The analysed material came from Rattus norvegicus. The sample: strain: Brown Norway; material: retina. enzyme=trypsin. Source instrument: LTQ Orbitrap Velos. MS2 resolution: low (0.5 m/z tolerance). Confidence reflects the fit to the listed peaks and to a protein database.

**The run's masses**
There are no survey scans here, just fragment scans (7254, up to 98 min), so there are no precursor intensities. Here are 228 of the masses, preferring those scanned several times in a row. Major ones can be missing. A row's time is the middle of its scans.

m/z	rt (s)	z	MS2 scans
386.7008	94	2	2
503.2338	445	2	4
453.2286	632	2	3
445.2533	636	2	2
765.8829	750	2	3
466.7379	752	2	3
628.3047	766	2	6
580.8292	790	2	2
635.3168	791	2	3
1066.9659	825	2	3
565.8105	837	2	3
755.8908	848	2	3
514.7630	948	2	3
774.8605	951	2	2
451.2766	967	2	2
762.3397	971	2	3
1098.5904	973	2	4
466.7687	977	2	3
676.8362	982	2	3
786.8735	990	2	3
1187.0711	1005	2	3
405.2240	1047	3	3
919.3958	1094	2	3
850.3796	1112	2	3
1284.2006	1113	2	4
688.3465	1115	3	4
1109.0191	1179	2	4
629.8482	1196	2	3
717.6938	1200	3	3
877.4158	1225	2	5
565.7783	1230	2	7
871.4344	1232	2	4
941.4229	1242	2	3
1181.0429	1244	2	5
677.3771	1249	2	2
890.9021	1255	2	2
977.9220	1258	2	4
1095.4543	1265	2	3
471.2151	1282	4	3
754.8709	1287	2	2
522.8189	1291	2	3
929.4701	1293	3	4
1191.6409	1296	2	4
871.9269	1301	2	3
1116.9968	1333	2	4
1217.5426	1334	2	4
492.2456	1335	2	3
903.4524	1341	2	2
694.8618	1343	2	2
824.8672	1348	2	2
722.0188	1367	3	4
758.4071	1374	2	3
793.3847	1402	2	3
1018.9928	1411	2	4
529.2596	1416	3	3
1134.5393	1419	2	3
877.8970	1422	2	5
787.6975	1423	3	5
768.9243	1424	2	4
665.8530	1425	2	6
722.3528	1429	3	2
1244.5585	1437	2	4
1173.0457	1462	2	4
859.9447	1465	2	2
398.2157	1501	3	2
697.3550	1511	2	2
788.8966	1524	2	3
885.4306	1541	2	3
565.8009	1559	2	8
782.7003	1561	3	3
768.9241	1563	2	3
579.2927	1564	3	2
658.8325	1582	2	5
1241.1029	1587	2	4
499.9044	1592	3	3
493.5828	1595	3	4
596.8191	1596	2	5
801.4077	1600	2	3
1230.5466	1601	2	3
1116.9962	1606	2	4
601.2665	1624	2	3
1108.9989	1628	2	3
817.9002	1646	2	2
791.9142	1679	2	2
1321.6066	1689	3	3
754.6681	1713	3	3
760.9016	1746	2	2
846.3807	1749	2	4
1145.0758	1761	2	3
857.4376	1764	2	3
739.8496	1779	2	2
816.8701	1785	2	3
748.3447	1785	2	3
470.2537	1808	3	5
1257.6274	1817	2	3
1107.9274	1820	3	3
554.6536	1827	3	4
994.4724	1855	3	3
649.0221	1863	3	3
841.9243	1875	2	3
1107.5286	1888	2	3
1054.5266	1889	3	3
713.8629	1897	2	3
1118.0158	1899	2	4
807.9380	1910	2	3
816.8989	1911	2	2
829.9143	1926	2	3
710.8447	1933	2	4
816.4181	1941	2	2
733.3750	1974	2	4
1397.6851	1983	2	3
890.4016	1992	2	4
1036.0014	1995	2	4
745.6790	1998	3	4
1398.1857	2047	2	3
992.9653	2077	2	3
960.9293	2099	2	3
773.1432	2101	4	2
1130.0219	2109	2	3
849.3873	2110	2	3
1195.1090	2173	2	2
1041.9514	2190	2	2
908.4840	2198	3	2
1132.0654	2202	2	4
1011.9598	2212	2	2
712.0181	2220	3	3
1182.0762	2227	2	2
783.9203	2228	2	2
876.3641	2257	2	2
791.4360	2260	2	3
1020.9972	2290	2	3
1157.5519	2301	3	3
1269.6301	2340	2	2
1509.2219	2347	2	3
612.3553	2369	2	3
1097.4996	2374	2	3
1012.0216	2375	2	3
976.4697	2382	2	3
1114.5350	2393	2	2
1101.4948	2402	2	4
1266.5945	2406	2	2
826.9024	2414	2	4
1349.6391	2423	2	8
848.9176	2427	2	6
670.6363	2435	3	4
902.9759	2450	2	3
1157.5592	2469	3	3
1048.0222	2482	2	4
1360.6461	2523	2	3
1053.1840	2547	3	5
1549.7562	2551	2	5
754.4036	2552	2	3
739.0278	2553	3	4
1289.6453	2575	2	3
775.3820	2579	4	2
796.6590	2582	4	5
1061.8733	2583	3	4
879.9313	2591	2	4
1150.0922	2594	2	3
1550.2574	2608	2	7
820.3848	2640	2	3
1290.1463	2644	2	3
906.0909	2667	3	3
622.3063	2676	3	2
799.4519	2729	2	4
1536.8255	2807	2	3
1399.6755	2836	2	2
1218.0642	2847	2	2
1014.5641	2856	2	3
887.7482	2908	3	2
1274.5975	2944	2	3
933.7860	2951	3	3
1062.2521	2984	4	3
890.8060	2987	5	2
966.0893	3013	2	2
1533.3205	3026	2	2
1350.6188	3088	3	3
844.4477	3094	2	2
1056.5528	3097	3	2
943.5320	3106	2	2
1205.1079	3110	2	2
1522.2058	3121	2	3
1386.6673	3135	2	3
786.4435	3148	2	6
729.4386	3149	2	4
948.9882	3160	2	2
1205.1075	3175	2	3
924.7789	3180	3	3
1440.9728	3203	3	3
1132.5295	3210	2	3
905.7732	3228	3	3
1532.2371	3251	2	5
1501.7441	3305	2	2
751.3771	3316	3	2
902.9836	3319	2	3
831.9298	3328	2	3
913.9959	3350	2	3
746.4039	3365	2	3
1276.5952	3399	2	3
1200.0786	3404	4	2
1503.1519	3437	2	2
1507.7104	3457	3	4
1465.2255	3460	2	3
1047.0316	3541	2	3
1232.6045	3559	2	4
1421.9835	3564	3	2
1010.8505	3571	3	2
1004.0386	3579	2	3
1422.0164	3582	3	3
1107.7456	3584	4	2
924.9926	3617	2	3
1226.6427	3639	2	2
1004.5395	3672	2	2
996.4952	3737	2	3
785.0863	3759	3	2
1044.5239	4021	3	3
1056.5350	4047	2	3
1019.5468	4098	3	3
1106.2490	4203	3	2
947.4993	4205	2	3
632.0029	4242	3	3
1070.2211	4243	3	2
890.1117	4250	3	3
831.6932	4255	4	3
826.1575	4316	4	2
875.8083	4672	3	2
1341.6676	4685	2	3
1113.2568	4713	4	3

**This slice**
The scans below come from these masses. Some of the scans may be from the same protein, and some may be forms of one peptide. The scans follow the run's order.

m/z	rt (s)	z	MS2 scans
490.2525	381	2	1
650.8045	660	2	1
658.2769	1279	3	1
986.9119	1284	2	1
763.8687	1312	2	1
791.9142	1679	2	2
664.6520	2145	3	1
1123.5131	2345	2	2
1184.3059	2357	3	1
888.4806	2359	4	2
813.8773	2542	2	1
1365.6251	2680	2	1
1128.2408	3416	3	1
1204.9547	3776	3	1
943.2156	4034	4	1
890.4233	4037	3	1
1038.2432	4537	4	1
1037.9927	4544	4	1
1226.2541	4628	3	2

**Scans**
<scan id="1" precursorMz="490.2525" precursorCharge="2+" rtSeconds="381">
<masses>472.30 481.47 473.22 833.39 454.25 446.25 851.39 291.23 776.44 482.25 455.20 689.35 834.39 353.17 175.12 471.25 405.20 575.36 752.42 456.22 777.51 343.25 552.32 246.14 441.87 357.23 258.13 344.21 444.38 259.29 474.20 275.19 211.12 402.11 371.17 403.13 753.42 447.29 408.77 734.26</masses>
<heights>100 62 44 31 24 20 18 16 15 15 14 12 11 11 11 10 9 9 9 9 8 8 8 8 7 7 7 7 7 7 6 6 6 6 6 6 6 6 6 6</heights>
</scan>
Interpreted peaks:
291.23: y3 +SGK
405.20: y4 +N
552.32: y5 +F
752.42: y7 +EA
357.23: b3 +ARE
575.36: b5 +AF
689.35: b6 +N
776.44: b7 +S
833.39: b8 +G
211.12: b2-NH3
481.47: p-H2O²⁺
753.42: y7 M+1
777.51: b7 M+1
834.39: b8 M+1
Likeliest peptide: AREAFNSGK, probability 99%
Source protein: Aldehyde dehydrogenase, dimeric NADP-preferring (Aldh3a1, P11883)

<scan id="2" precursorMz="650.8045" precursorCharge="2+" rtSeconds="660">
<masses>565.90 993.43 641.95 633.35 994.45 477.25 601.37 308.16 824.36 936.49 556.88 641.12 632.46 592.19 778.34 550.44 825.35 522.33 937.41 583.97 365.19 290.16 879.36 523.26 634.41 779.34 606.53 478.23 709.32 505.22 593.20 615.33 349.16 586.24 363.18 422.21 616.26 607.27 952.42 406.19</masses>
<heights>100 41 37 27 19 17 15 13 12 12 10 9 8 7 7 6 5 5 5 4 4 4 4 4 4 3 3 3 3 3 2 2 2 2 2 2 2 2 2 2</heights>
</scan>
Interpreted peaks:
349.16: y3 +SSR
477.25: y4 +Q
592.19: y5 +D
778.34: y6 +W
879.36: y7 +T
936.49: y8 +G
993.43: y9 +G
565.90: y10²⁺ +H
601.37: y11²⁺ +A
308.16: b3 +VAH
365.19: b4 +G
422.21: b5 +G
523.26: b6 +T
709.32: b7 +W
824.36: b8 +D
952.42: b9 +Q
556.88: y10-H2O²⁺
290.16: b3-H2O
505.22: b6-H2O
641.95: p-H2O²⁺
478.23: y4 M+1
593.20: y5 M+1
779.34: y6 M+1
825.35: b8 M+1
937.41: y8 M+1
994.45: y9 M+1
Likeliest peptide: VAHGGTWDQSSR, probability 99%
Source protein: Aldehyde dehydrogenase, dimeric NADP-preferring (Aldh3a1, P11883)

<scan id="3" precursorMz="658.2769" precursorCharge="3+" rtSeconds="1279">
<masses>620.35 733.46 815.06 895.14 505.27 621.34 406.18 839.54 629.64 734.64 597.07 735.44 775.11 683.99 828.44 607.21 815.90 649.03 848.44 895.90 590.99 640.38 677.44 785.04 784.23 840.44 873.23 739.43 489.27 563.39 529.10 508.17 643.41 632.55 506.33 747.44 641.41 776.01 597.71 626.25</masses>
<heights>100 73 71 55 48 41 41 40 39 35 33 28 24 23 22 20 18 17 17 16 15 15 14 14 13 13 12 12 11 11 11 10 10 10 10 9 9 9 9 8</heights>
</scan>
Interpreted peaks:
406.18: y3 +AC(+57.02)R
505.27: y4 +V
620.35: y5 +D
848.44: y7 +DL
626.25: y10²⁺ +KDC(+57.02)
683.99: y11²⁺ +D
815.06: y13²⁺ +YV
895.14: y14²⁺ +C(+57.02)
597.07: y14³⁺
629.64: y15³⁺ +P
508.17: b4
607.21: b5 +V
563.39: b9²⁺
677.44: b11²⁺ +DL
733.46: y6 or y12²⁺
506.33: y4 M+1
621.34: y5 M+1
Likeliest peptide: SPC(+57.02)YVDKDC(+57.02)DLDVAC(+57.02)R, probability 99%
Source protein: Aldehyde dehydrogenase, dimeric NADP-preferring (Aldh3a1, P11883)

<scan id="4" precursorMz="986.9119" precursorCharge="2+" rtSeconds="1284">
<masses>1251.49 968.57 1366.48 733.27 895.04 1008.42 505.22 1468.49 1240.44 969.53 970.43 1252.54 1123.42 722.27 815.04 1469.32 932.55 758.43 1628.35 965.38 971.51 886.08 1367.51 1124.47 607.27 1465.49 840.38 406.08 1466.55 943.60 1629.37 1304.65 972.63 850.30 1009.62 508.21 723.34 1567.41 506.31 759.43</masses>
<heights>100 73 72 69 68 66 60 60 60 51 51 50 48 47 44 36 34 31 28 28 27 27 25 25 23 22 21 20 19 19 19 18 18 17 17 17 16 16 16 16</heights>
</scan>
The same neutral mass as scan 3, in a different charge state and at about the same time. The peaks in common include scan 3's b4, b5, y3, y4, y13²⁺ and y14²⁺.
Interpreted peaks:
406.08: y3 +AC(+57.02)R
505.22: y4 +V
733.27: y6 +LD
1008.42: y8 +C(+57.02)D
1123.42: y9 +D
1251.49: y10 +K
1366.48: y11 +D
1465.49: y12 +V
815.04: y13²⁺ +Y
895.04: y14²⁺ +C(+57.02)
943.60: y15²⁺ +P
508.21: b4
607.27: b5 +V
722.27: b6 +D
850.30: b7 +K
965.38: b8 +D
1240.44: b10 +C(+57.02)D
1468.49: b12 +LD
886.08: y14-H2O²⁺
506.31: y4 M+1
723.34: b6 M+1
1124.47: y9 M+1
1252.54: y10 M+1
1367.51: y11 M+1
1466.55: y12 M+1
1469.32: b12 M+1
Likeliest peptide: SPC(+57.02)YVDKDC(+57.02)DLDVAC(+57.02)R, probability 99%
Source protein: Aldehyde dehydrogenase, dimeric NADP-preferring (Aldh3a1, P11883)

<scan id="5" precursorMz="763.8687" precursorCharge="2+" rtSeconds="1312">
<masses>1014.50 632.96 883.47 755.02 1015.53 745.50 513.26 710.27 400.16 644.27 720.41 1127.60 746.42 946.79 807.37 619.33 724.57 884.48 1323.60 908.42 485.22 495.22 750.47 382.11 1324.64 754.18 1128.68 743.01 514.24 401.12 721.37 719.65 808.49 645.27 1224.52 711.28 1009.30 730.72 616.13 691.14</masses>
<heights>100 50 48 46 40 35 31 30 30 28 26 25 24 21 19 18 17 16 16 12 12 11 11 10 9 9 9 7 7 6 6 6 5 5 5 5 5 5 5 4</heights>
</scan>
Interpreted peaks:
619.33: y7
720.41: y8 +T
883.47: y9 +Y
1014.50: y10 +M
1127.60: y11 +I
632.96: y12²⁺ +H
400.16: b3 +FDH
513.26: b4 +I
644.27: b5 +M
807.37: b6 +Y
908.42: b7 +T
1224.52: b11
1323.60: b12 +V
382.11: b3-H2O
495.22: b4-H2O
485.22: a4
755.02: p-H2O²⁺
401.12: b3 M+1
514.24: b4 M+1
645.27: b5 M+1
721.37: y8 M+1
808.49: b6 M+1
884.48: y9 M+1
1015.53: y10 M+1
1128.68: y11 M+1
1324.64: b12 M+1
Likeliest peptide: FDHIMYTGSTAVGK, probability 99%
Source protein: Aldehyde dehydrogenase, dimeric NADP-preferring (Aldh3a1, P11883)

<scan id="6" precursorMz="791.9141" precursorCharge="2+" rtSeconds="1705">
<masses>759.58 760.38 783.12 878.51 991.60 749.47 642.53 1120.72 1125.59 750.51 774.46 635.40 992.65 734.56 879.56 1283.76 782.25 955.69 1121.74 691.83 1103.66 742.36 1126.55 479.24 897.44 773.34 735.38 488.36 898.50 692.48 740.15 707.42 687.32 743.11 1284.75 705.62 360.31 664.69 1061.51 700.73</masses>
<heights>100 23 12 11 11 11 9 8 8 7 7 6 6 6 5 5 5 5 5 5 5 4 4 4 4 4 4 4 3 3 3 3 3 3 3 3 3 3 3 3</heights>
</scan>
Interpreted peaks:
360.31: y3 +GKR
488.36: y4 +Q
635.40: y5 +F
749.47: y6 +N
878.51: y7 +E
991.60: y8 +L
1120.72: y9 +E
1283.76: y10 +Y
642.53: y10²⁺
1103.66: y9-NH3
783.12: p-H2O²⁺
879.56: y7 M+1
992.65: y8 M+1
1121.74: y9 M+1
1284.75: y10 M+1
Likeliest peptide: VTVYELENFQGKR, probability 99%
Source protein: Beta-crystallin B3 (Crybb3, P02524)

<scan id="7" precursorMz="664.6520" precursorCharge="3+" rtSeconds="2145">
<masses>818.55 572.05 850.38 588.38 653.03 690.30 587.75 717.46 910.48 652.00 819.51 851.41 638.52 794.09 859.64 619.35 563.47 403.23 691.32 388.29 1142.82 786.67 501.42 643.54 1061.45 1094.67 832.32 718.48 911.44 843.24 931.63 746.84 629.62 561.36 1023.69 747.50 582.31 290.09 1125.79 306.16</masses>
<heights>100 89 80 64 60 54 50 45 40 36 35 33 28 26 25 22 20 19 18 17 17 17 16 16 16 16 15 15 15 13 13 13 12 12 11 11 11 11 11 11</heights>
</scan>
Interpreted peaks:
388.29: y3 +LQK
501.42: y4 +L
588.38: y5 +S
717.46: y6 +E
818.55: y7 +T
931.63: y8 +L
1142.82: y10 +PN
572.05: y10²⁺
652.00: y11²⁺ +C(+57.02)
290.09: b2 +C(+57.02)E
403.23: b3 +L
561.36: b5 +SA
690.30: b6 +E
850.38: b7 +C(+57.02)
1061.45: b9 +PN
587.75: b10²⁺ +L
638.52: b11²⁺ +T
859.64: b15²⁺
786.67: y14-H2O²⁺
832.32: b7-H2O
794.09: b14-H2O²⁺
691.32: b6 M+1
718.48: y6 M+1
819.51: y7 M+1
851.41: b7 M+1
Likeliest peptide: C(+57.02)ELSAEC(+57.02)PNLTESLLQK, probability 99%
Source protein: Beta-crystallin B3 (Crybb3, P02524)

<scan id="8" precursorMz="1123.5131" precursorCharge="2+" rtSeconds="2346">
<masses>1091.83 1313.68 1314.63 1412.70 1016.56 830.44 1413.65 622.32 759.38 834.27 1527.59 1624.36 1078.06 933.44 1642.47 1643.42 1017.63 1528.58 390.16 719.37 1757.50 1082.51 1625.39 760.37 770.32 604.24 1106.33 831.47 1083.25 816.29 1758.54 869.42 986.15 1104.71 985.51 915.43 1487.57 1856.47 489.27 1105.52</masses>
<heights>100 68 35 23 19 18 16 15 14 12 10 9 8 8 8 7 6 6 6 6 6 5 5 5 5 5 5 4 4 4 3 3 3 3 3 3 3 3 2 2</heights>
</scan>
Interpreted peaks:
622.32: y5
759.38: y6 +H
830.44: y7 +A
1016.56: y8 +W
1313.68: y11 +PSL
1412.70: y12 +V
1527.59: y13 +D
985.51: y17²⁺
390.16: b3 +M(+15.99)EI
489.27: b4 +V
719.37: b6 +DD
834.27: b7 +D
933.44: b8 +V
1487.57: b13
816.29: b7-H2O
915.43: b8-H2O
760.37: y6 M+1
831.47: y7 M+1
1017.63: y8 M+1
1314.63: y11 M+1
1413.65: y12 M+1
1528.58: y13 M+1
Likeliest peptide: M(+15.99)EIVDDDVPSLWAHGFQDR, probability 99%
Source protein: Beta-crystallin B3 (Crybb3, P02524)

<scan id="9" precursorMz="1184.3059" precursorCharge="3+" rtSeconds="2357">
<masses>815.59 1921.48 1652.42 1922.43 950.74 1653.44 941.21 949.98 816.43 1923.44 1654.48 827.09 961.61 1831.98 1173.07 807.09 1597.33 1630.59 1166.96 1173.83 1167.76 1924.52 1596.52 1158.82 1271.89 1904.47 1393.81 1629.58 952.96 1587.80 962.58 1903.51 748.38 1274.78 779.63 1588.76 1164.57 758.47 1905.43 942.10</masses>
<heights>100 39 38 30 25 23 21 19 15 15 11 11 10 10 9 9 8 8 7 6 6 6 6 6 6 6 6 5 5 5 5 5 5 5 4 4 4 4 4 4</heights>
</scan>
Interpreted peaks:
1652.42: y14
1921.48: y17 +GPD
961.61: y17²⁺
1597.33: y28²⁺
1629.58: b14
815.59: b14²⁺
949.98: b17²⁺ +GPD
941.21: b17-NH3²⁺ or b17-H2O²⁺
1653.44: y14 M+1
1922.43: y17 M+1
Likeliest peptide: RSDILLSLRPLHIDGPDHKLHLFENPAFSGR, probability 60%
Source protein: Beta-crystallin B3 (Crybb3, P02524), if the peptide is right

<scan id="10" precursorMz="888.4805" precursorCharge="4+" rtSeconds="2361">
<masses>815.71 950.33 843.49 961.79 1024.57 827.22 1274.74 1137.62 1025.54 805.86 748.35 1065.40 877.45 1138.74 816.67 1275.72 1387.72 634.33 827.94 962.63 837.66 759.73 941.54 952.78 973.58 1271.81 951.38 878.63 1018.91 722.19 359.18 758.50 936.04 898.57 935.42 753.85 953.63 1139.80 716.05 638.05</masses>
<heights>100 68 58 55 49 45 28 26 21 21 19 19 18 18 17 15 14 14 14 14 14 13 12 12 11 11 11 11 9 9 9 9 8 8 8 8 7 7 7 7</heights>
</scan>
Interpreted peaks:
634.33: y6
748.35: y7 +N
877.45: y8 +E
1024.57: y9 +F
1137.62: y10 +L
1274.74: y11 +H
638.05: y11²⁺
1387.72: y12 +L
961.79: y17²⁺
359.18: b3 +RSD
898.57: b8
815.71: b14²⁺
950.33: b17²⁺ +GPD
722.19: b19³⁺ +HK
805.86: b21³⁺ +LH
843.49: b22³⁺ +L
935.42: b24³⁺ +FE
973.58: b25³⁺ +N
827.22: y14²⁺ or y22-H2O³⁺
1018.91: b18²⁺ or y18²⁺
878.63: y8 M+1
1025.54: y9 M+1
1138.74: y10 M+1
1275.72: y11 M+1
Likeliest peptide: RSDILLSLRPLHIDGPDHKLHLFENPAFSGR, probability 90%
Source protein: Beta-crystallin B3 (Crybb3, P02524)

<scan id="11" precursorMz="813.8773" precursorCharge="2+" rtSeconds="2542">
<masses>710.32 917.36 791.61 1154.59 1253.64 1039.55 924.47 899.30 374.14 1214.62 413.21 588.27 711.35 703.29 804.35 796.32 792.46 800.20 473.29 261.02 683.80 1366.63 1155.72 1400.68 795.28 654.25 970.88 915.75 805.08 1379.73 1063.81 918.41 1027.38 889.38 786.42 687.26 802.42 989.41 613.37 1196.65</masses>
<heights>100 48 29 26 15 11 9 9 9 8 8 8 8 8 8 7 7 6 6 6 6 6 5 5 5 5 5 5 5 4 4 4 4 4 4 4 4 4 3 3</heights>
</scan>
Interpreted peaks:
413.21: y3 +WAH
613.37: y5 +SL
710.32: y6 +P
924.47: y8 +DV
1039.55: y9 +D
1154.59: y10 +D
1253.64: y11 +V
1366.63: y12 +I
683.80: y12²⁺
261.02: b2 +ME
374.14: b3 +I
473.29: b4 +V
588.27: b5 +D
703.29: b6 +D
917.36: b8 +DV
1214.62: b11 +PSL
1400.68: b12 +W
800.20: b7-H2O
899.30: b8-H2O
1196.65: b11-H2O
889.38: a8
805.08: p-H2O²⁺
711.35: y6 M+1
918.41: b8 M+1
1155.72: y10 M+1
Likeliest peptide: MEIVDDDVPSLWAH, probability 99%
Source protein: Beta-crystallin B3 (Crybb3, P02524)

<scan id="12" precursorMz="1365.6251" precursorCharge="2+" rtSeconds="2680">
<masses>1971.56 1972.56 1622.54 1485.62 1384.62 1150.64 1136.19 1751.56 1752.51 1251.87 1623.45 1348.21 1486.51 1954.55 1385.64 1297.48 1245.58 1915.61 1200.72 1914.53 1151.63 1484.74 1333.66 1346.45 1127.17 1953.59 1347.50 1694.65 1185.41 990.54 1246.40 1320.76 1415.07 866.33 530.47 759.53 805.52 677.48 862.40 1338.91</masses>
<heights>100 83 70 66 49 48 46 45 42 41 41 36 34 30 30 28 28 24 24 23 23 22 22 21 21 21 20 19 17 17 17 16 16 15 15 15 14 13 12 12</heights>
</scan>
Interpreted peaks:
866.33: y14²⁺
1694.65: b14
1751.56: b15 +G
1914.53: b16 +Y
1752.51: b15 M+1
1915.61: b16 M+1
Likeliest peptide: C(+57.02)MRESC(+57.02)SSTFTSIM(+15.99)GYLYHVRK picked at isotope +1, probability 75%

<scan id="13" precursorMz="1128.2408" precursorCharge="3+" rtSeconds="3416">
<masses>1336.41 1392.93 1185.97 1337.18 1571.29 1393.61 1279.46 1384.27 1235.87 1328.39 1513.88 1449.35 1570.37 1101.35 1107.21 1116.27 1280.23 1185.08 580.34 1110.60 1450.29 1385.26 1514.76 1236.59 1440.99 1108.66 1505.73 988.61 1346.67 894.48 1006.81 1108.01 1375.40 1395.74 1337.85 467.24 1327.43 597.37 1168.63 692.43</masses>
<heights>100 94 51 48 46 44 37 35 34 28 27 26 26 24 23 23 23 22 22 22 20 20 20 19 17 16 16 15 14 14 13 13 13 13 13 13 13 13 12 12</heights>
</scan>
Interpreted peaks: -
Likeliest peptide: no peptide assigned

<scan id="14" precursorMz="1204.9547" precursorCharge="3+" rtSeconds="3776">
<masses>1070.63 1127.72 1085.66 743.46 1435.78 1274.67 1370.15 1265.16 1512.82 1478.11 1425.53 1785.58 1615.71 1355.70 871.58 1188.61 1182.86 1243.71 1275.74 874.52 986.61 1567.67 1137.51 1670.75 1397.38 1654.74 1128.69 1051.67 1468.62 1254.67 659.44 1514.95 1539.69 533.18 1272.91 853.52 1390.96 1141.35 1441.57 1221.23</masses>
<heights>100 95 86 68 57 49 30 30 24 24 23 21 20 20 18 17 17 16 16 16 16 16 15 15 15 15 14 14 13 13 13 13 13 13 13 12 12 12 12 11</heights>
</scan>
Interpreted peaks:
533.18: y4
743.46: y6 +PI
874.52: y7 +M
1070.63: y9 +PV
1127.72: y10 +G
1274.67: y11 +F
1478.11: y26²⁺
659.44: b6
871.58: b8 +LV
986.61: b9 +D
1085.66: b10 +V
1512.82: b14
1243.71: b22²⁺
1370.15: b25²⁺ +GPV
1435.78: b26²⁺ +M
1670.75: b30²⁺
853.52: b8-H2O
1128.69: y10 M+1
1275.74: y11 M+1
Likeliest peptide: YIAPTILVDVDPQSPVMQEEIFGPVMPIVC(+57.02)VR, probability 90%
Source protein: Aldehyde dehydrogenase, dimeric NADP-preferring (Aldh3a1, P11883)

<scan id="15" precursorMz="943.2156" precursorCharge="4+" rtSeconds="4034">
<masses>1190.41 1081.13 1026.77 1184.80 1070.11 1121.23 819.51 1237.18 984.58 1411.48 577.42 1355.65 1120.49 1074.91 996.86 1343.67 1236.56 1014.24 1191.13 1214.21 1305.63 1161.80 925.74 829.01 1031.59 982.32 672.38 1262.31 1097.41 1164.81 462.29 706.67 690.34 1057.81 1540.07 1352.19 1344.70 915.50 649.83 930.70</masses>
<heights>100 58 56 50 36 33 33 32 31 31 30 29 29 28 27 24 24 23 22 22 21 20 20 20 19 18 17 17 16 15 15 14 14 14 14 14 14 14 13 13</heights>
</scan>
Interpreted peaks:
462.29: y4
577.42: y5 +D
690.34: y6 +L
819.51: y7 +E
1026.77: y17²⁺
1070.11: y18²⁺ +S
1120.49: y19²⁺ +T
1081.13: y28³⁺
1190.41: y32³⁺
915.50: b10
1343.67: b14
1236.56: b23²⁺
1411.48: b26²⁺ +HVL
984.58: b27³⁺ +E
1540.07: b28²⁺ +E
672.38: b14²⁺ or y6-H2O
1344.70: b14 M+1
Likeliest peptide: SISGALASDLGKNEWTSYYEEVAHVLEELDTTIK picked at isotope +1, probability 60%; SISGALASDLGKN(+0.98)EWTSYYEEVAHVLEELDTTIK, probability 30%
The extra dalton could be deamidation or an isotope peak.
Source protein: Aldehyde dehydrogenase, dimeric NADP-preferring (Aldh3a1, P11883)

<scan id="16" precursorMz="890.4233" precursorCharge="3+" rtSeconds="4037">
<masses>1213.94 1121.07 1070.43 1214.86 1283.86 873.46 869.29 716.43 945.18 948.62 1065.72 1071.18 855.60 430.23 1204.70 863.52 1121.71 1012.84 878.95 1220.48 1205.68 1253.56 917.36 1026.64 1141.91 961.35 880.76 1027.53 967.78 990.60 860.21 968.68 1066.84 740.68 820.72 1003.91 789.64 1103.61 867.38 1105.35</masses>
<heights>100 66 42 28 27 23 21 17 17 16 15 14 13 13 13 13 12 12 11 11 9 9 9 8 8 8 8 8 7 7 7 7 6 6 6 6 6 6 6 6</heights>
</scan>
Interpreted peaks:
948.62: y8
863.52: y15²⁺
945.18: y16²⁺ +Y
1026.64: y17²⁺ +Y
1070.43: y18²⁺ +S
1213.94: y20²⁺ +WT
430.23: b3 +NEW
990.60: b16²⁺
1204.70: y20-H2O²⁺
917.36: b15-NH3²⁺ or b15-H2O²⁺
1253.56: b21-NH3²⁺ or b21-H2O²⁺
Likeliest peptide: NEWTSYYEEVAHVLEELDTTIK, probability 90%
Source protein: Aldehyde dehydrogenase, dimeric NADP-preferring (Aldh3a1, P11883)

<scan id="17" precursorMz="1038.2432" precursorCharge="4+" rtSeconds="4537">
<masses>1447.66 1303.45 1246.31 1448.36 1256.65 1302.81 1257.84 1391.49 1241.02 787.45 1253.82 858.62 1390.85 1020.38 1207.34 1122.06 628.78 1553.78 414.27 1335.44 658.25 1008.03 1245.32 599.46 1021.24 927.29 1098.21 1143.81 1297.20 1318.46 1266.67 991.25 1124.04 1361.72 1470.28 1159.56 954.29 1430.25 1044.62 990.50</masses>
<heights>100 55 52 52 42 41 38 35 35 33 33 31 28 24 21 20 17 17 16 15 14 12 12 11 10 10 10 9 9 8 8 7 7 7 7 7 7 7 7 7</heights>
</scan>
Interpreted peaks:
414.27: y4
658.25: y6 +DE
787.45: y7 +E
858.62: y8 +A
1044.62: y9 +W
1159.56: y10 +D
1256.65: y11 +P
628.78: y11²⁺
1124.04: y29³⁺
1207.34: y31³⁺ +SY
1241.02: y32³⁺ +T
1302.81: y33³⁺ +W
990.50: b16²⁺
1390.85: b23²⁺
1447.66: b24²⁺ +L
1098.21: b27³⁺ +PDW
1246.31: b31³⁺
1335.44: b34³⁺ +PVA
1257.84: y11 M+1
Likeliest peptide: NEWTSYYEEVAHVLEELDTTIKELPDWAEDEPVAK picked at isotope +1, probability 65%; N(+0.98)EWTSYYEEVAHVLEELDTTIKELPDWAEDEPVAK, probability 15%
The extra dalton could be deamidation or an isotope peak.
Source protein: Aldehyde dehydrogenase, dimeric NADP-preferring (Aldh3a1, P11883), if the peptide is right

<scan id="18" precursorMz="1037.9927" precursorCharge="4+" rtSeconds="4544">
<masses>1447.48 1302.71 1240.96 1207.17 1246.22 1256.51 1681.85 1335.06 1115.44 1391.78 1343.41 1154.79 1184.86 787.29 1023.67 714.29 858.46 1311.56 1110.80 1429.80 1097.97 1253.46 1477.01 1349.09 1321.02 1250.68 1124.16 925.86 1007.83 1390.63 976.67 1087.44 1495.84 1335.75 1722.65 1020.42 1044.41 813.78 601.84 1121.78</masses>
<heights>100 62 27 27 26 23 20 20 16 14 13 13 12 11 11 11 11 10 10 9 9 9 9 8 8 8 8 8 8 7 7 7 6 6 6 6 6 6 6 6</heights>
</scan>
Interpreted peaks:
787.29: y7
858.46: y8 +A
1044.41: y9 +W
1256.51: y11 +PD
813.78: y14²⁺ +KEL
1321.02: y23²⁺
1207.17: y31³⁺
1240.96: y32³⁺ +T
1302.71: y33³⁺ +W
601.84: b9²⁺
925.86: b15²⁺
1154.79: b19²⁺
1390.63: b23²⁺
1447.48: b24²⁺ +L
1495.84: b25²⁺ +P
1097.97: b27³⁺ +DW
1681.85: b28²⁺ +A
1121.78: b28³⁺
1246.22: b31³⁺ +EDE
1335.06: b34³⁺ +PVA
1253.46: b21-H2O²⁺ or b21-NH3²⁺
1311.56: b33³⁺ or y23-H2O²⁺
Likeliest peptide: NEWTSYYEEVAHVLEELDTTIKELPDWAEDEPVAK, probability 90%
Source protein: Aldehyde dehydrogenase, dimeric NADP-preferring (Aldh3a1, P11883)

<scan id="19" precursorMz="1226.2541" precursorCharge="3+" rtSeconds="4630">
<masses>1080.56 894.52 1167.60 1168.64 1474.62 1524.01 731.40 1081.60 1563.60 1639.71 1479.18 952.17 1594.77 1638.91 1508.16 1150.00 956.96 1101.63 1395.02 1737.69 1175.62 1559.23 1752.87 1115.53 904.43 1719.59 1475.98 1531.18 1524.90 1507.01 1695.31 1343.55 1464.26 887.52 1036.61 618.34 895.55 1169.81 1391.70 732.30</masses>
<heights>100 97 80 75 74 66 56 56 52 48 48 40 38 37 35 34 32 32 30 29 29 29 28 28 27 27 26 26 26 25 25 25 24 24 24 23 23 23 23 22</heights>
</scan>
Interpreted peaks:
618.34: y5
731.40: y6 +L
894.52: y7 +Y
1080.56: y8 +W
1167.60: y9 +S
1638.91: y13
1101.63: y18²⁺
1524.01: y25²⁺
1115.53: b9
1474.62: b12 +FVL
1752.87: b14 +MF
1391.70: b23²⁺
1464.26: b24-H2O²⁺
732.30: y6 M+1
895.55: y7 M+1
1081.60: y8 M+1
1639.71: y13 M+1
Likeliest peptide: EKEENIDQEFVLMFSVVDENLSWYLEDNIK picked at isotope +1, probability 90%
Source protein: Ceruloplasmin (Cp, P13635)

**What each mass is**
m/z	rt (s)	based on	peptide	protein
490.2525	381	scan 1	AREAFNSGK	Aldh3a1
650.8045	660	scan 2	VAHGGTWDQSSR	Aldh3a1
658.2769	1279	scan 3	SPC(+57.02)YVDKDC(+57.02)DLDVAC(+57.02)R	Aldh3a1
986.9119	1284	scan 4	SPC(+57.02)YVDKDC(+57.02)DLDVAC(+57.02)R	Aldh3a1
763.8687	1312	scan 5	FDHIMYTGSTAVGK	Aldh3a1
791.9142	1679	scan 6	VTVYELENFQGKR	Crybb3
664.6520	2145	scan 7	C(+57.02)ELSAEC(+57.02)PNLTESLLQK	Crybb3
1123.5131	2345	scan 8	M(+15.99)EIVDDDVPSLWAHGFQDR	Crybb3
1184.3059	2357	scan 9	RSDILLSLRPLHIDGPDHKLHLFENPAFSGR (uncertain)	Crybb3, if the peptide is right
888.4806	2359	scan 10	RSDILLSLRPLHIDGPDHKLHLFENPAFSGR	Crybb3
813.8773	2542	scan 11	MEIVDDDVPSLWAH	Crybb3
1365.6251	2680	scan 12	C(+57.02)MRESC(+57.02)SSTFTSIM(+15.99)GYLYHVRK picked at isotope +1 (uncertain)	-
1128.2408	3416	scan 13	unassigned	-
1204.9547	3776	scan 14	YIAPTILVDVDPQSPVMQEEIFGPVMPIVC(+57.02)VR	Aldh3a1
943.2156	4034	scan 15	SISGALASDLGKNEWTSYYEEVAHVLEELDTTIK picked at isotope +1 (uncertain)	Aldh3a1
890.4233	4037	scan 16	NEWTSYYEEVAHVLEELDTTIK	Aldh3a1
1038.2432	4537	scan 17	NEWTSYYEEVAHVLEELDTTIKELPDWAEDEPVAK picked at isotope +1 (uncertain)	Aldh3a1, if the peptide is right
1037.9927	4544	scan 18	NEWTSYYEEVAHVLEELDTTIKELPDWAEDEPVAK	Aldh3a1
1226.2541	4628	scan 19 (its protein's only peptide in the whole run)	EKEENIDQEFVLMFSVVDENLSWYLEDNIK picked at isotope +1	Cp (rests on one peptide)

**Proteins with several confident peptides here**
- Scans 1, 2, 3, 4, 5, 14, 15, 16 and 18: 8 peptides of Aldehyde dehydrogenase, dimeric NADP-preferring (Aldh3a1, P11883). These scans cover residues 11-19, 43-89, 181-194, 215-230 and 303-346 of its 453 residues. Scan 17 may belong here too.
- Scans 6, 7, 8, 10 and 11: 5 peptides of Beta-crystallin B3 (Crybb3, P02524). These scans cover residues 26-55, 97-127 and 129-147 of its 211 residues. Scan 9 may belong here too.